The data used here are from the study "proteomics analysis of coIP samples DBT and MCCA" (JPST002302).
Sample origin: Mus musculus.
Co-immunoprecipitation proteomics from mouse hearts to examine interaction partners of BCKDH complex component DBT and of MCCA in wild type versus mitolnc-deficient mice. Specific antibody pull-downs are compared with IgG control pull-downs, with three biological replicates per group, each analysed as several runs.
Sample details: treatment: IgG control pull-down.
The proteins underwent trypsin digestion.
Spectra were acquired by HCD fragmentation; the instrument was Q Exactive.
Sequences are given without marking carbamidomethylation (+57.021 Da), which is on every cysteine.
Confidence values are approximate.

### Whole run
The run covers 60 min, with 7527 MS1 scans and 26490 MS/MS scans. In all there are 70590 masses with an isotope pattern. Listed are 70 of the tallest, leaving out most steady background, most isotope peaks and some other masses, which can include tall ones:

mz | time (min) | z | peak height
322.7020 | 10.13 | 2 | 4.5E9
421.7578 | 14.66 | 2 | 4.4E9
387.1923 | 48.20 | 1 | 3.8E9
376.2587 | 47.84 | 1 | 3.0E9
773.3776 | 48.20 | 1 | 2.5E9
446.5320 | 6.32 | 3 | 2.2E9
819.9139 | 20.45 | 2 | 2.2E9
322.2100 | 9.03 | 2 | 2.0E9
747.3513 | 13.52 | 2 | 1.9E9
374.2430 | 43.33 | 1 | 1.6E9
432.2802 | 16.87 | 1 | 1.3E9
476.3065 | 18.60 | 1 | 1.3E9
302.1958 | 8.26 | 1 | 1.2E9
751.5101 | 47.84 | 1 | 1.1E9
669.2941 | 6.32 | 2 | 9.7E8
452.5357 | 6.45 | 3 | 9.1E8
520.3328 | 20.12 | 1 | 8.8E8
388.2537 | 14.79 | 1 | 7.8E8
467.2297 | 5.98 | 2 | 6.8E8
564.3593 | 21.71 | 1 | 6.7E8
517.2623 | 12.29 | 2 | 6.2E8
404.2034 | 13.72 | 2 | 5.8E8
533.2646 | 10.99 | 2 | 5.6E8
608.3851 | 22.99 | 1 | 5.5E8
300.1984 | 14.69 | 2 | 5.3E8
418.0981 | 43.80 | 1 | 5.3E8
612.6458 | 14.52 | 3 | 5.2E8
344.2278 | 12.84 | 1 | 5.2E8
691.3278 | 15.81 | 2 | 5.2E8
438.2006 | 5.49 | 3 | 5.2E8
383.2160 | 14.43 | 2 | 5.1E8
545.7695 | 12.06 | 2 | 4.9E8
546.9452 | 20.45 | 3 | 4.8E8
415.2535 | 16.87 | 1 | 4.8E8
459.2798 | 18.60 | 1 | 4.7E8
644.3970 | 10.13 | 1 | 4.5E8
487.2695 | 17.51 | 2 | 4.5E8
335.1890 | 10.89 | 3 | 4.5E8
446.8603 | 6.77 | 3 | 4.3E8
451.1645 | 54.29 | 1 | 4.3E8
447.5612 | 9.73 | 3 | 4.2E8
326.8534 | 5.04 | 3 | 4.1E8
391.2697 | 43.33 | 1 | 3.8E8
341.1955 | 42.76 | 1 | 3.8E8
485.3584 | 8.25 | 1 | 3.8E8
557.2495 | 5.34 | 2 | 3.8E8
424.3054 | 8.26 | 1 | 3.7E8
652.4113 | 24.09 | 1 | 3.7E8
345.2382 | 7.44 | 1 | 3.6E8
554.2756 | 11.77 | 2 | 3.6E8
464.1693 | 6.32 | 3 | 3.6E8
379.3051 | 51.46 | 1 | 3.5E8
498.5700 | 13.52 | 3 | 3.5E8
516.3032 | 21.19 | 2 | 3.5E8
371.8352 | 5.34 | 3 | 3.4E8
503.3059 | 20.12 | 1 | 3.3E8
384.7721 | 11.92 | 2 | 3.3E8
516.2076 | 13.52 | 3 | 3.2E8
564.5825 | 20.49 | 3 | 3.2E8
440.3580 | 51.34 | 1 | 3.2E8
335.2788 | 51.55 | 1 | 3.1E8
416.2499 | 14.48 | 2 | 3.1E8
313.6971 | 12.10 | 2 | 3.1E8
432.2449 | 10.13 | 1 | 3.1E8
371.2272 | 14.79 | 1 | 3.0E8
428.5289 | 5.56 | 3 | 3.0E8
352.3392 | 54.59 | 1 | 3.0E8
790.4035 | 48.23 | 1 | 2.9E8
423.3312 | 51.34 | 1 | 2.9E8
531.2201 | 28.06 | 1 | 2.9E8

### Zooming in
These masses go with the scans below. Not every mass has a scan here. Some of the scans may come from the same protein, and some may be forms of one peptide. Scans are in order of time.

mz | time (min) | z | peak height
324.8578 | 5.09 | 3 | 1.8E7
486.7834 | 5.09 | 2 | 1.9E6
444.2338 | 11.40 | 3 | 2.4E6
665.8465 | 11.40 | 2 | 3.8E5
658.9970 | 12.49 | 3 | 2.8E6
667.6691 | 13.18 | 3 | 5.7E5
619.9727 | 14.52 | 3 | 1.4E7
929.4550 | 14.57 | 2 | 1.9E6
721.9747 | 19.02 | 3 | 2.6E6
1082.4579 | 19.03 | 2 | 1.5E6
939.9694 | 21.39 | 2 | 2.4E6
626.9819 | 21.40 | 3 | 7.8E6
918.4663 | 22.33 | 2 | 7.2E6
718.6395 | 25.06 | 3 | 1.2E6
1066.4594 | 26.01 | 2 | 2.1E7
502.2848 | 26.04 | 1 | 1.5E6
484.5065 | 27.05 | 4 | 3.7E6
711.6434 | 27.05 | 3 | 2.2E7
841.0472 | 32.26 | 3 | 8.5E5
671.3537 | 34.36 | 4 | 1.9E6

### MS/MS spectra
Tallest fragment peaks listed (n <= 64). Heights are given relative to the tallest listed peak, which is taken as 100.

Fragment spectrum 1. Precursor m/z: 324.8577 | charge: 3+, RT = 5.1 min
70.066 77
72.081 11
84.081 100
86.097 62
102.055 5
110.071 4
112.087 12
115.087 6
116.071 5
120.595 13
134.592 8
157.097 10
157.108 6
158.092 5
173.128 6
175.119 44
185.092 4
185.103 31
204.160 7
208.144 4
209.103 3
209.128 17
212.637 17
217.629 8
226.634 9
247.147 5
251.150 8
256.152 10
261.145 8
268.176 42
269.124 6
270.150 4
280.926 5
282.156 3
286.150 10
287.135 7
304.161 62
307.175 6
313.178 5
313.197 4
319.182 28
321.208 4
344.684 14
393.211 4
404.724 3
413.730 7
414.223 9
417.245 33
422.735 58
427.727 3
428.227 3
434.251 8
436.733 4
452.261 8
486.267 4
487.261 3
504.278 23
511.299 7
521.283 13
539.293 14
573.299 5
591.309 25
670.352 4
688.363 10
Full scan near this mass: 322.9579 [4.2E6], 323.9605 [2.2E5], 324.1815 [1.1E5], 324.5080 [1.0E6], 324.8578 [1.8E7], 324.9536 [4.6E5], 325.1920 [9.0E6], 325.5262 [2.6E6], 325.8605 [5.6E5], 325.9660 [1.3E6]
Ions assigned: 175.119 y1, 304.161 y2, 417.245 y3, 209.128 y3^2, 504.278 y4, 157.097 b3^2, 157.108 y1-18, 158.092 y1-17, 286.150 y2-18, 287.135 y2-17, 486.267 y4-18, 208.144 b2-18, 452.261 b4-17, 226.634 b4-17^2, 539.293 b5-17, 270.150 b5-17^2, 70.066 a1, 319.182 precursor-17^3, 84.081 Imm-K-17, 86.097 Imm-L/I, 102.055 Imm-E, 112.087 Imm-R-17
Possible sequences:
#1 (+26)-AKSRSLER (prob. 90%)
Protein: Serine/threonine-protein kinase PRP4 homolog (Prp4k, Q61136)

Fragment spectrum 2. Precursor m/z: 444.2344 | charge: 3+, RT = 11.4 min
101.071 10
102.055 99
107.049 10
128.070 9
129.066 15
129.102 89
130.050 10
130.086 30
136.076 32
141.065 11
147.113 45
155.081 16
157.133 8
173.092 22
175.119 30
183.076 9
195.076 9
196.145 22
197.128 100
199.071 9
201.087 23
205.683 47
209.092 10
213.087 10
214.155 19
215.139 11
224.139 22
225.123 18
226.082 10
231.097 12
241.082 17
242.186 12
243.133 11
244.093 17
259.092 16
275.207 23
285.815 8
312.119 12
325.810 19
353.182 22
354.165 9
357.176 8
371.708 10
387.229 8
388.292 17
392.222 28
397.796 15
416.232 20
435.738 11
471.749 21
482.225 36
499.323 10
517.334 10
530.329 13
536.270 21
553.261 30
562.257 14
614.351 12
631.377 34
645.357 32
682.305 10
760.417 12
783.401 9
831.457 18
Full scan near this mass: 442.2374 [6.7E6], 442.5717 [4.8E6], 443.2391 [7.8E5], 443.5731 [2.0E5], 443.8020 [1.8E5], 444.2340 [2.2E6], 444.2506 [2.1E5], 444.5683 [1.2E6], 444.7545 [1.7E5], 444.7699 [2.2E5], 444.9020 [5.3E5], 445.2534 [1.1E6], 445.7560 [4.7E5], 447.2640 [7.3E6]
Ions assigned: 147.113 y1, 275.207 y2, 388.292 y3, 517.334 y4, 631.377 y5, 760.417 y6, 831.457 y7, 416.232 y7^2, 129.102 y1-18, 130.086 y1-17, 499.323 y4-18, 614.351 y5-17, 371.708 y6-18^2, 471.749 y8-18^2, 536.270 y9-18^2, 224.139 b2-18, 225.123 b2-17, 353.182 b3-18, 354.165 b3-17, 482.225 b4-18, 553.261 b5-18, 682.305 b6-18, 101.071 a1, 214.155 a2, 357.176 internal-NEL, 102.055 Imm-E
Possible sequences:
#1 QLEEAENELKK (prob. 99%)
Protein: a variant or close relative of Laminin subunit gamma-1 (Lamc1, P02468)

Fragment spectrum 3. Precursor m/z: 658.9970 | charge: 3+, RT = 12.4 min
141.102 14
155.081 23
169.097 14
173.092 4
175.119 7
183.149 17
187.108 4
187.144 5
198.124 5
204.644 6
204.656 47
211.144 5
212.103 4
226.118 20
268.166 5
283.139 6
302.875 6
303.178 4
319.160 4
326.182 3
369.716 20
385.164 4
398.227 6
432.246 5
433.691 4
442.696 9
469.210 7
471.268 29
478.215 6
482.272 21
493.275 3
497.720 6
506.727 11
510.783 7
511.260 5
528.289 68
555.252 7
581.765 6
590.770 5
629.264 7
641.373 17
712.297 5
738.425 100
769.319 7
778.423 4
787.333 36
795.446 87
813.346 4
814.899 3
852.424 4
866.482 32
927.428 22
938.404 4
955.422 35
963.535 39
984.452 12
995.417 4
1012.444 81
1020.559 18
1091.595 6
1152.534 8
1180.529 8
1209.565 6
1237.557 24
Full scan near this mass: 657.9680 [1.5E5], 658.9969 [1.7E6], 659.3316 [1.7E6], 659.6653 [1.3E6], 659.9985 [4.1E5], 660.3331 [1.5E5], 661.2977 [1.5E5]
Ions assigned: 175.119 y1, 303.178 y3, 471.268 y5, 528.289 y6, 641.373 y7, 738.425 y8, 369.716 y8^2, 795.446 y9, 398.227 y9^2, 866.482 y10, 963.535 y11, 482.272 y11^2, 1020.559 y12, 510.783 y12^2, 1091.595 y13, 629.264 b6, 787.333 b8, 442.696 b9^2, 955.422 b10, 478.215 b10^2, 1012.444 b11, 506.727 b11^2, 555.252 b12^2, 1180.529 b13, 590.770 b13^2, 1237.557 b14, 511.260 y6-17, 778.423 y9-17, 712.297 b7-18, 769.319 b8-18, 385.164 b8-18^2, 433.691 b9-18^2, 938.404 b10-17, 469.210 b10-18^2, 995.417 b11-17, 497.720 b11-18^2, 581.765 b13-18^2, 927.428 a10, 984.452 a11, 1152.534 a13, 1209.565 a14, 141.102 internal-PA-28, 155.081 internal-GP, 169.097 internal-PA, 183.149 internal-PI-28, 211.144 internal-PI, 226.118 internal-GPA, 268.166 internal-GPI, 283.139 internal-GPAG, 493.275 internal-PAGPIG
Possible sequences:
#1 NGDRGETGPAGPAGPIGPAGAR (prob. 99%)
Protein: Collagen alpha-1(I) chain (Col1a1, P11087)

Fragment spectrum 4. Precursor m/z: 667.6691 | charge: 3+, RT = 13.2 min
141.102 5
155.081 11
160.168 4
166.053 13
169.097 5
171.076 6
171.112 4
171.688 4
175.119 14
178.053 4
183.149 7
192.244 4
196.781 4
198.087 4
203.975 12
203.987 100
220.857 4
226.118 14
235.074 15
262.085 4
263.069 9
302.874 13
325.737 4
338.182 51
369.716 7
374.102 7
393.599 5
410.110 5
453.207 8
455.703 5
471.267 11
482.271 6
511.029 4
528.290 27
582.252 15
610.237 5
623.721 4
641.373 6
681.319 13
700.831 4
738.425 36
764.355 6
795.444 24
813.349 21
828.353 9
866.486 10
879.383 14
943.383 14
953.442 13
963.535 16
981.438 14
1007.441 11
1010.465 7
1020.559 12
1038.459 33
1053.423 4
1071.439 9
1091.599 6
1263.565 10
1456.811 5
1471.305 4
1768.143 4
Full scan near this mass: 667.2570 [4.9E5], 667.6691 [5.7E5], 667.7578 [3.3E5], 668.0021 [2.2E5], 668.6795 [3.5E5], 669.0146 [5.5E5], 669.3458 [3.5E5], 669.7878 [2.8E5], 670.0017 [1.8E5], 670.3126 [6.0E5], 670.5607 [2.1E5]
Relative to scan 3, this peptide measures about 26.02 Da heavier. Recurring here: that scan's y8, y8^2, y9, y10, y11, y11^2, y12 and y13. Moved by the same mass, divided by the ion's charge: that scan's b8 to 813.349, b9^2 to 455.703, b10 to 981.438, b11 to 1038.459, b14 to 1263.565.
Ions assigned: 175.119 y1, 471.267 y5, 528.290 y6, 641.373 y7, 738.425 y8, 369.716 y8^2, 795.444 y9, 866.486 y10, 963.535 y11, 482.271 y11^2, 1020.559 y12, 1091.599 y13, 198.087 b2, 813.349 b8, 455.703 b9^2, 981.438 b10, 1038.459 b11, 1263.565 b14, 953.442 a10, 1010.465 a11, 226.118 internal-GPA
Possible sequences:
#1 (+26)-NGDRGETGPAGPAGPIGPAGAR (prob. 80%)
Protein: Collagen alpha-1(I) chain (Col1a1, P11087), if the peptide is right

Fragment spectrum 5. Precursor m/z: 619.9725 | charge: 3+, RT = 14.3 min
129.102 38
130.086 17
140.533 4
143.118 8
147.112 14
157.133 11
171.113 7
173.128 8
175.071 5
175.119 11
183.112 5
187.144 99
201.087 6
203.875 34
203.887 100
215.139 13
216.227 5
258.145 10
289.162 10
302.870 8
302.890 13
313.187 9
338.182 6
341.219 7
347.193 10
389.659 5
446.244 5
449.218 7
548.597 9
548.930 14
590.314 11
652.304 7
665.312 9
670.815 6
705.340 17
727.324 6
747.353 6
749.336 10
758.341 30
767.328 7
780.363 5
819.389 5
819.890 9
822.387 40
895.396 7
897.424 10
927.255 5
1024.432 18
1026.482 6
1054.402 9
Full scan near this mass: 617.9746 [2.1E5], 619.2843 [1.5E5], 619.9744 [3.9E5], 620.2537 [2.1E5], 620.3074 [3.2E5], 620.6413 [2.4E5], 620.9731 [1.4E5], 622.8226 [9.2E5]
Ions assigned: 147.112 y1, 347.193 y3, 590.314 y6, 727.324 y7, 897.424 y9, 449.218 y9^2, 1026.482 y10, 665.312 y13^2, 758.341 y15^2, 822.387 y16^2, 548.597 y16^3, 215.139 b2, 129.102 y1-18, 130.086 y1-17, 258.145 y2-18, 749.336 y15-18^2, 747.353 b15-18^2, 187.144 a2, 143.118 internal-AV-28, 171.113 internal-AV, 201.087 internal-EA, 548.930 y16^3+i
Possible sequences:
#1 TLKGETTTEAVDAATAEK, carrying a sodium ion in place of a proton (+21.982 Da) at an undetermined site (prob. 90%)
Protein: Immunoglobulin G-binding protein G (spg, P06654, Streptococcus sp.), a common contaminant

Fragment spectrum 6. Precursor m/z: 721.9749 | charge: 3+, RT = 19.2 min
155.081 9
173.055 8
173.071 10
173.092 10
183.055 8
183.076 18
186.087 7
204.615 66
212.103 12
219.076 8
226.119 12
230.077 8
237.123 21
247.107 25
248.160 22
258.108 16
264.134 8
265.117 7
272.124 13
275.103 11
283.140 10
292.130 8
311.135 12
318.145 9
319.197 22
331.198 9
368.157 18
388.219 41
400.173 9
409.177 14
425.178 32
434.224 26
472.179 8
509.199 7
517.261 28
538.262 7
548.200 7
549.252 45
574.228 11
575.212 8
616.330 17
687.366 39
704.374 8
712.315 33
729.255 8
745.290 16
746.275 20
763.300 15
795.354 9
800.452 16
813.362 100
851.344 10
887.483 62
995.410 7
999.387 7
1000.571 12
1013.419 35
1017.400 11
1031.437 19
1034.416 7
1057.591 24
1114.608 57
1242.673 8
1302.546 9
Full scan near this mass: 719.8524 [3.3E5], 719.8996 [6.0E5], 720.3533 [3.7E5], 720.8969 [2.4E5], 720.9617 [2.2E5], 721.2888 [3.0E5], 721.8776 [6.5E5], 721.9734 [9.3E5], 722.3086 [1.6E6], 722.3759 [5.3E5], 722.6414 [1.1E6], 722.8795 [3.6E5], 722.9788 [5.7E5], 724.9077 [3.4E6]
Ions assigned: 248.160 y2, 319.197 y3, 434.224 y4, 549.252 y5, 712.315 y6, 813.362 y7, 1031.437 y8, 1302.546 y11, 292.130 b2, 763.300 b7, 1034.416 b10, 795.354 y7-18, 1013.419 y8-18, 275.103 b2-17, 574.228 b5-18, 575.212 b5-17, 745.290 b7-18, 746.275 b7-17, 264.134 a2, 272.124 internal-GVD
Possible sequences:
#1 QYANDNGVDGVW(diox)TYDDATK (prob. 90%)
Protein: Immunoglobulin G-binding protein G (spg, P06654, Streptococcus sp.), a common contaminant

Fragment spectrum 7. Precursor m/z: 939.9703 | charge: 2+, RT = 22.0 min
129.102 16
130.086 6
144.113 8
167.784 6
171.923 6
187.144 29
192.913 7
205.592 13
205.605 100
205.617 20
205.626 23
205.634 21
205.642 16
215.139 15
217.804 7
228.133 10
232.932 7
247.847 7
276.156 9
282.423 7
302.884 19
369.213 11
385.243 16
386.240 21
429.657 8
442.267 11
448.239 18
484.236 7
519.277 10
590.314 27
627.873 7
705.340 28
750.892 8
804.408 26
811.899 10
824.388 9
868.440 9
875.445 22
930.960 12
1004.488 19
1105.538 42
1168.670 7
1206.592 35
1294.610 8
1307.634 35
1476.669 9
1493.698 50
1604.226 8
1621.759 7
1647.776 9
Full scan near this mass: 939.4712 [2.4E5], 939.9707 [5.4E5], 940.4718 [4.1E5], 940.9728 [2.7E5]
Ions assigned: 276.156 y2, 448.239 y4, 519.277 y5, 590.314 y6, 705.340 y7, 804.408 y8, 1105.538 y11, 1206.592 y12, 1307.634 y13, 1493.698 y15, 215.139 b2, 386.240 b3, 875.445 b8, 1004.488 b9, 129.102 y1-18, 130.086 y1-17, 1476.669 y15-17, 1647.776 y16-17, 824.388 y16-17^2, 369.213 b3-17, 187.144 a2, 930.960 precursor-18^2
Possible sequences:
#1 TLK(carb)GETTTEAVDAATAEK (prob. 90%)
Protein: Immunoglobulin G-binding protein G (spg, P06654, Streptococcus sp.), a common contaminant

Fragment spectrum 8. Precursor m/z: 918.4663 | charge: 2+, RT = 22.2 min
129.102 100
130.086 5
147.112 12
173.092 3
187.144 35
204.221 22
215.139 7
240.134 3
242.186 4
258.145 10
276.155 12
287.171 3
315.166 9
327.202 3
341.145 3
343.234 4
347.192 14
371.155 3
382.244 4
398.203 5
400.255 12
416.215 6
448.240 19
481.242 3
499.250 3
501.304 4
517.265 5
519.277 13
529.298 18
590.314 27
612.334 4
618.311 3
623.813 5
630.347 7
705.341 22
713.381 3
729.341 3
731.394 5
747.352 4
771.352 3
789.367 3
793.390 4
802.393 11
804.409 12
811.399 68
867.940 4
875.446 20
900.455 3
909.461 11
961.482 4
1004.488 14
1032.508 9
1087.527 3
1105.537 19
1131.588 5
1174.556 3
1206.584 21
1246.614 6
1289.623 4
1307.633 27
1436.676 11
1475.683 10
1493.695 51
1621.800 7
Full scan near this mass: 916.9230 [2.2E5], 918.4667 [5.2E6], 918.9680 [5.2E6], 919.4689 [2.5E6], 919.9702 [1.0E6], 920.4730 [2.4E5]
Compared with scan 5, this peptide measures about 21.98 Da lighter. Shared peaks include scan 5's b2, y1, y3 and y6. Moved by the same mass, divided by the ion's charge: scan 5's y7 to 705.341, y9 to 875.446, y10 to 1004.488, y15^2 to 747.352, y16^2 to 811.399.
Ions assigned: 147.112 y1, 276.155 y2, 347.192 y3, 448.240 y4, 519.277 y5, 590.314 y6, 705.341 y7, 804.409 y8, 875.446 y9, 1004.488 y10, 1105.537 y11, 1206.584 y12, 1307.633 y13, 1436.676 y14, 1493.695 y15, 747.352 y15^2, 1621.800 y16, 811.399 y16^2, 867.940 y17^2, 215.139 b2, 343.234 b3, 400.255 b4, 529.298 b5, 630.347 b6, 731.394 b7, 961.482 b9, 481.242 b9^2, 1131.588 b11, 1246.614 b12, 623.813 b12^2, 129.102 y1-18, 130.086 y1-17, 258.145 y2-18, 1087.527 y11-18, 1289.623 y13-18, 1475.683 y15-18, 802.393 y16-18^2, 382.244 b4-18, 612.334 b6-18, 713.381 b7-18, 187.144 a2, 501.304 a5, 909.461 precursor-18^2, 173.092 internal-AT, 242.186 internal-LK, 315.166 internal-KGE, 416.215 internal-KGET
Possible sequences:
#1 TLKGETTTEAVDAATAEK (prob. 99%)
Protein: Immunoglobulin G-binding protein G (spg, P06654, Streptococcus sp.), a common contaminant

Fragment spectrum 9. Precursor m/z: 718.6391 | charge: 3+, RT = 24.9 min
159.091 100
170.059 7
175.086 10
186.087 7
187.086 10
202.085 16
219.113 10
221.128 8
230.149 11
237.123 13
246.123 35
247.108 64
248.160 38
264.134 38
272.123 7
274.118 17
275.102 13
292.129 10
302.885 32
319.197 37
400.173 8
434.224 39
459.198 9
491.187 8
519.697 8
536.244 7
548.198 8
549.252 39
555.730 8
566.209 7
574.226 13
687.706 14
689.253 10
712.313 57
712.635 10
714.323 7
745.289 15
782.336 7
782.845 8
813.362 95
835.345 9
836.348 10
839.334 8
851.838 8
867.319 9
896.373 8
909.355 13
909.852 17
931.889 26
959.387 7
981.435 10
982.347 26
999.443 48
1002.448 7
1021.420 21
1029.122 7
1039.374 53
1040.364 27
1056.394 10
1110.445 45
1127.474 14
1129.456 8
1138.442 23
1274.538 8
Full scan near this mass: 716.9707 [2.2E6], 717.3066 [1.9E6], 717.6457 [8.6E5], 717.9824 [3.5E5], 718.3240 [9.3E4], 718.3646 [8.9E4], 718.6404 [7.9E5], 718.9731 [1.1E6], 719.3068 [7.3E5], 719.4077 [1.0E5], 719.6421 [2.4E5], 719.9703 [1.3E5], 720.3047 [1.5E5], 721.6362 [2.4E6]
Compared with scan 6, this peptide measures about 10.01 Da lighter. Recurring here: that scan's b2, y2, y3, y4, y5, y6 and y7.
Ions assigned: 248.160 y2, 319.197 y3, 434.224 y4, 549.252 y5, 712.313 y6, 813.362 y7, 999.443 y8, 896.373 y16^2, 931.889 y17^2, 292.129 b2, 1056.394 b10, 230.149 y2-18, 981.435 y8-18, 274.118 b2-18, 275.102 b2-17, 459.198 b4-18, 867.319 b8-17, 982.347 b9-17, 1039.374 b10-17, 1138.442 b11-17, 264.134 a2, 712.635 precursor-18^3, 186.087 internal-AN, 272.123 internal-GVD, 159.091 Imm-W
Possible sequences:
#1 QYANDNGVDGVWTYDDATK + a sodium ion in place of a proton (+21.982 Da) (site open) (prob. 90%)
Protein: Immunoglobulin G-binding protein G (spg, P06654, Streptococcus sp.), a common contaminant

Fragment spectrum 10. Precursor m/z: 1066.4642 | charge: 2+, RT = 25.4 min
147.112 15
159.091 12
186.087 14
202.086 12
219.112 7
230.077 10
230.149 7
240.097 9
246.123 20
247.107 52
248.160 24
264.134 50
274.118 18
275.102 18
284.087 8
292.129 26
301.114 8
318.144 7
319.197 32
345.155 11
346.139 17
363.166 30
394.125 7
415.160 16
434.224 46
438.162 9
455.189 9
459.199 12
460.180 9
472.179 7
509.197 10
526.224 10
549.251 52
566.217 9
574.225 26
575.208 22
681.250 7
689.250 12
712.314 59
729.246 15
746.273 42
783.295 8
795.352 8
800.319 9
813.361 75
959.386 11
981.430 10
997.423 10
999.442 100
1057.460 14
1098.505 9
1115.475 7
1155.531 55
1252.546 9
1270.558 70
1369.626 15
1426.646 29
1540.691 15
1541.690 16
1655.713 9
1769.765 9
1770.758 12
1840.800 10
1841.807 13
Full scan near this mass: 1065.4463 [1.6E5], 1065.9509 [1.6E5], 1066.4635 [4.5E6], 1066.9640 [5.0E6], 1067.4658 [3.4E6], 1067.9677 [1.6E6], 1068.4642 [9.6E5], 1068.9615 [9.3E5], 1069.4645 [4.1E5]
Against scan 9, the neutral mass is about 21.98 Da lighter. Recurring here: scan 9's b2, y2, y3, y4, y5, y6, y7 and y8.
Ions assigned: 147.112 y1, 248.160 y2, 319.197 y3, 434.224 y4, 549.251 y5, 712.314 y6, 813.361 y7, 999.442 y8, 1098.505 y9, 1155.531 y10, 1270.558 y11, 1369.626 y12, 1426.646 y13, 1540.691 y14, 1655.713 y15, 1769.765 y16, 1840.800 y17, 292.129 b2, 363.166 b3, 230.149 y2-18, 795.352 y7-18, 981.430 y8-18, 1252.546 y11-18, 274.118 b2-18, 275.102 b2-17, 345.155 b3-18, 346.139 b3-17, 459.199 b4-18, 460.180 b4-17, 574.225 b5-18, 575.208 b5-17, 689.250 b6-17, 746.273 b7-17, 959.386 b9-18, 1115.475 b11-18, 264.134 a2, 1057.460 precursor-18^2, 186.087 internal-AN, 230.077 internal-ND, 301.114 internal-AND, 394.125 internal-YDD, 415.160 internal-ANDN, 159.091 Imm-W, 1541.690 y14+i, 1770.758 y16+i, 1841.807 y17+i
Possible sequences:
#1 QYANDNGVDGVWTYDDATK (prob. 99%)
Protein: Immunoglobulin G-binding protein G (spg, P06654, Streptococcus sp.), a common contaminant

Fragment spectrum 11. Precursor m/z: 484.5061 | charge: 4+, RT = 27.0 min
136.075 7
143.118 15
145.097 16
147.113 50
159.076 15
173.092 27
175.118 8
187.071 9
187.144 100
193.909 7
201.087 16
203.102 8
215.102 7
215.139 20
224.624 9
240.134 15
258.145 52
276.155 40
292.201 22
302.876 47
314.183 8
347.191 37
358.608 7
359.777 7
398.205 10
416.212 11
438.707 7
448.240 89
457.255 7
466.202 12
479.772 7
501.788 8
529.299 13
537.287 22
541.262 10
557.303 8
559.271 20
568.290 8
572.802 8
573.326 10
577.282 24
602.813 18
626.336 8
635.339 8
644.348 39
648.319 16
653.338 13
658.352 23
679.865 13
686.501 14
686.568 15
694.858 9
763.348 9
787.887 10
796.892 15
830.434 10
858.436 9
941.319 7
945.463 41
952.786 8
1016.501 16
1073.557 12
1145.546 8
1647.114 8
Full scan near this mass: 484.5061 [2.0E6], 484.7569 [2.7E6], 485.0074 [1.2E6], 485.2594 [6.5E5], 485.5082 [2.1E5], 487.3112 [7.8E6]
Ions assigned: none made
Possible sequences: unassigned

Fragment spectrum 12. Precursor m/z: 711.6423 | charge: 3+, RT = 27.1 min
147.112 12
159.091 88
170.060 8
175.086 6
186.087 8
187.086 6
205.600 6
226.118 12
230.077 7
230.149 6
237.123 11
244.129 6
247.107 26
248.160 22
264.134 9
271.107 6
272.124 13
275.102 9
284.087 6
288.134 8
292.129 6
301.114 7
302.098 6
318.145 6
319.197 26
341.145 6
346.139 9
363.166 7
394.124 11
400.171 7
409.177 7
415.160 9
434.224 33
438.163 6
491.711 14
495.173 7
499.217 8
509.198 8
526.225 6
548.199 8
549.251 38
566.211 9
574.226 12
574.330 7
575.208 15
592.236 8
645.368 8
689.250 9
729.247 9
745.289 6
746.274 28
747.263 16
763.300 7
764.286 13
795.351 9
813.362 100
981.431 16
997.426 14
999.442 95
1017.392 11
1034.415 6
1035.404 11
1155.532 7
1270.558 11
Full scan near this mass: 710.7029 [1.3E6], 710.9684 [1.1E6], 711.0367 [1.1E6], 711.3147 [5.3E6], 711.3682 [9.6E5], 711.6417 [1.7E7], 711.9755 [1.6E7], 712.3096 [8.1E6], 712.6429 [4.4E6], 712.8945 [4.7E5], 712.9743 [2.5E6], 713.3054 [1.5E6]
Compared with scan 10, the neutral mass is about 0.99 Da heavier. Recurring here: that scan's y2, y3, y4, y5, y7, y8, y10 and y11.
Ions assigned: 147.112 y1, 248.160 y2, 319.197 y3, 434.224 y4, 549.251 y5, 813.362 y7, 999.442 y8, 1155.532 y10, 1270.558 y11, 292.129 b2, 363.166 b3, 592.236 b5, 764.286 b7, 1035.404 b10, 230.149 y2-18, 795.351 y7-18, 981.431 y8-18, 491.711 y8-17^2, 275.102 b2-17, 346.139 b3-17, 574.226 b5-18, 575.208 b5-17, 689.250 b6-18, 746.274 b7-18, 747.263 b7-17, 1017.392 b10-18, 264.134 a2, 186.087 internal-AN, 230.077 internal-ND, 272.124 internal-N(deam)GV, 288.134 internal-WT, 301.114 internal-AND, 302.098 internal-DDA, 394.124 internal-YDD, 495.173 internal-TYDD, 159.091 Imm-W
Possible sequences:
#1 QYANDN(deam)GVDGVWTYDDATK (prob. 50%)
#2 QYANDNGVDGVWTYDDATK selected as M+1 (prob. 40%)
Either deamidation, or the instrument picked a heavier isotope.
Protein: Immunoglobulin G-binding protein G (spg, P06654, Streptococcus sp.), a common contaminant

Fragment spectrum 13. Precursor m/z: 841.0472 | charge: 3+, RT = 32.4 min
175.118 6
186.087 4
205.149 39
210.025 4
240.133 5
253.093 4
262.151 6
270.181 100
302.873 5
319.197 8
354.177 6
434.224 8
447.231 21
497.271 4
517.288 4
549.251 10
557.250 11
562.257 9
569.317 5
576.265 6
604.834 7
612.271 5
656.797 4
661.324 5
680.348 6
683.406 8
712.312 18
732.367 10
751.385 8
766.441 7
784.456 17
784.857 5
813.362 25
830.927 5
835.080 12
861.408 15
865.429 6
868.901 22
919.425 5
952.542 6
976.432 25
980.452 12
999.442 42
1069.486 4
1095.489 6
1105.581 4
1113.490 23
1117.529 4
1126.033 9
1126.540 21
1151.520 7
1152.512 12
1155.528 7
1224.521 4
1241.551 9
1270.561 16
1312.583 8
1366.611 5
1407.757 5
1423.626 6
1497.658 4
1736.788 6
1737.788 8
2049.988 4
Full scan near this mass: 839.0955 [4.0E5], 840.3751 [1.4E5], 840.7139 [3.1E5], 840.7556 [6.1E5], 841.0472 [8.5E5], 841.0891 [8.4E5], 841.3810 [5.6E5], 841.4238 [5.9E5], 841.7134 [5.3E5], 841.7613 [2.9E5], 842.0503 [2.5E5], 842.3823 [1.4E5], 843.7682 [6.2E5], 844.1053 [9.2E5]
Ions assigned: 319.197 y3, 434.224 y4, 549.251 y5, 712.312 y6, 813.362 y7, 999.442 y8, 1155.528 y10, 1270.561 y11, 1095.489 b9, 1152.512 b10, 1366.611 b12, 1423.626 b13
Possible sequences:
#1 AFK(carb)QYANDNGVDGVWTYDDATK (prob. 40%)
#2 (carb)-AFKQYANDNGVDGVWTYDDATK (prob. 30%)
These differ only in where the modification sits.
Protein: Immunoglobulin G-binding protein G (spg, P06654, Streptococcus sp.), a common contaminant, if the peptide is right

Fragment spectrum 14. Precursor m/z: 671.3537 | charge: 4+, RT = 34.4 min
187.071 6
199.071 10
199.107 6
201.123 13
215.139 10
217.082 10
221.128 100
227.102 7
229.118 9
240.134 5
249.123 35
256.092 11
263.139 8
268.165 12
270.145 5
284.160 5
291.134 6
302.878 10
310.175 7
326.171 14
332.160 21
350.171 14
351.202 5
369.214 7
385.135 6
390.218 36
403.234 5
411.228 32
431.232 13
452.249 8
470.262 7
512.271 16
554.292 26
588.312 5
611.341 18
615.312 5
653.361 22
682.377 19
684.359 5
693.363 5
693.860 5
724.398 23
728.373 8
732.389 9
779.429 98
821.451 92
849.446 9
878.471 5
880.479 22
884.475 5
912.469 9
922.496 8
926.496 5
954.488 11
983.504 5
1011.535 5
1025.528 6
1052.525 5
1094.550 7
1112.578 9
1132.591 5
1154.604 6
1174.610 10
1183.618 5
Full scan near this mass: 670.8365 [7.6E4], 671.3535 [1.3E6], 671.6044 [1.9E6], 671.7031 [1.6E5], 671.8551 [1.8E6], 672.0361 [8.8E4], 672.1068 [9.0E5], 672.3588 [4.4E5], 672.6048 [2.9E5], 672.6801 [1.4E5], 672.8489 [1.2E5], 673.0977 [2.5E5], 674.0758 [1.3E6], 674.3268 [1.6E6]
Ions assigned: 310.175 y2, 411.228 y3, 512.271 y4, 611.341 y5, 682.377 y6, 779.429 y7, 390.218 y7^2, 880.479 y8, 249.123 b2, 350.171 b3, 332.160 b3-18, 431.232 b4-18, 728.373 b13-18^2, 221.128 a2, 187.071 internal-DA, 199.071 internal-SE-18, 199.107 internal-TP, 201.123 internal-TV, 215.139 internal-LT, 217.082 internal-SE, 227.102 internal-PE, 229.118 internal-EV, 268.165 internal-K(ac)P, 270.145 internal-TPA, 326.171 internal-PEV, 369.214 internal-TPAV, 470.262 internal-PAVTT
Possible sequences:
#1 TFTVTEK(ac)PEVIDASELTPAVTTYK (prob. 35%)
Protein: Immunoglobulin G-binding protein G (spg, P06654, Streptococcus sp.), a common contaminant, if the peptide is right

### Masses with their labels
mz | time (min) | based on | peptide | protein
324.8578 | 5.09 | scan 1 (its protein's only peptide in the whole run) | (+26)-AKSRSLER | Prp4k (rests on one peptide)
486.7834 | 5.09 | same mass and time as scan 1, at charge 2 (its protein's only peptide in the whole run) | (+26)-AKSRSLER | Prp4k (rests on one peptide)
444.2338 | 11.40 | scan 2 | QLEEAENELKK | a variant or close relative of Lamc1
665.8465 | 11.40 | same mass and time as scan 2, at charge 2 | QLEEAENELKK | a variant or close relative of Lamc1
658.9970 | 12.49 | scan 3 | NGDRGETGPAGPAGPIGPAGAR | Col1a1
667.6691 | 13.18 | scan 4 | (+26)-NGDRGETGPAGPAGPIGPAGAR (uncertain) | Col1a1, if the peptide is right
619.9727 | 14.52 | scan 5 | TLKGETTTEAVDAATAEK with a sodium ion in place of a proton (+21.982 Da); the site is not settled | spg of Streptococcus sp., a contaminant
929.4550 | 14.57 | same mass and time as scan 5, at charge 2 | TLKGETTTEAVDAATAEK plus a sodium ion in place of a proton (+21.982 Da), site not determined | spg of Streptococcus sp., a contaminant
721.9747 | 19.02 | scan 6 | QYANDNGVDGVW(diox)TYDDATK | spg of Streptococcus sp., a contaminant
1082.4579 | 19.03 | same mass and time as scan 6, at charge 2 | QYANDNGVDGVW(diox)TYDDATK | spg of Streptococcus sp., a contaminant
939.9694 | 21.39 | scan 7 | TLK(carb)GETTTEAVDAATAEK | spg of Streptococcus sp., a contaminant
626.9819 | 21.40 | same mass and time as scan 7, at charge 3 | TLK(carb)GETTTEAVDAATAEK | spg of Streptococcus sp., a contaminant
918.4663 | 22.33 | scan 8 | TLKGETTTEAVDAATAEK | spg of Streptococcus sp., a contaminant
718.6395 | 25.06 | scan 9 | QYANDNGVDGVWTYDDATK and a sodium ion in place of a proton (+21.982 Da), position not fixed by the fragments | spg of Streptococcus sp., a contaminant
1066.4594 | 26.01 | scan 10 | QYANDNGVDGVWTYDDATK | spg of Streptococcus sp., a contaminant
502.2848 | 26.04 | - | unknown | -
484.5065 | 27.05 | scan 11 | unknown | -
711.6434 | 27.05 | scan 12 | QYANDN(deam)GVDGVWTYDDATK (uncertain) | spg of Streptococcus sp., a contaminant
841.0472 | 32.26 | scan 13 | AFK(carb)QYANDNGVDGVWTYDDATK (only a guess) | spg of Streptococcus sp., a contaminant, if the peptide is right
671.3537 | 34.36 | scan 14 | TFTVTEK(ac)PEVIDASELTPAVTTYK (only a guess) | spg of Streptococcus sp., a contaminant, if the peptide is right

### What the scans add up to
- Scans 5, 6, 7, 8, 9, 10 and 12: 2 peptides of Immunoglobulin G-binding protein G (spg, P06654, Streptococcus sp.), a common contaminant. These scans cover residues 237-254 and 328-346 of its 448 residues. Scans 13 and 14 may belong here too.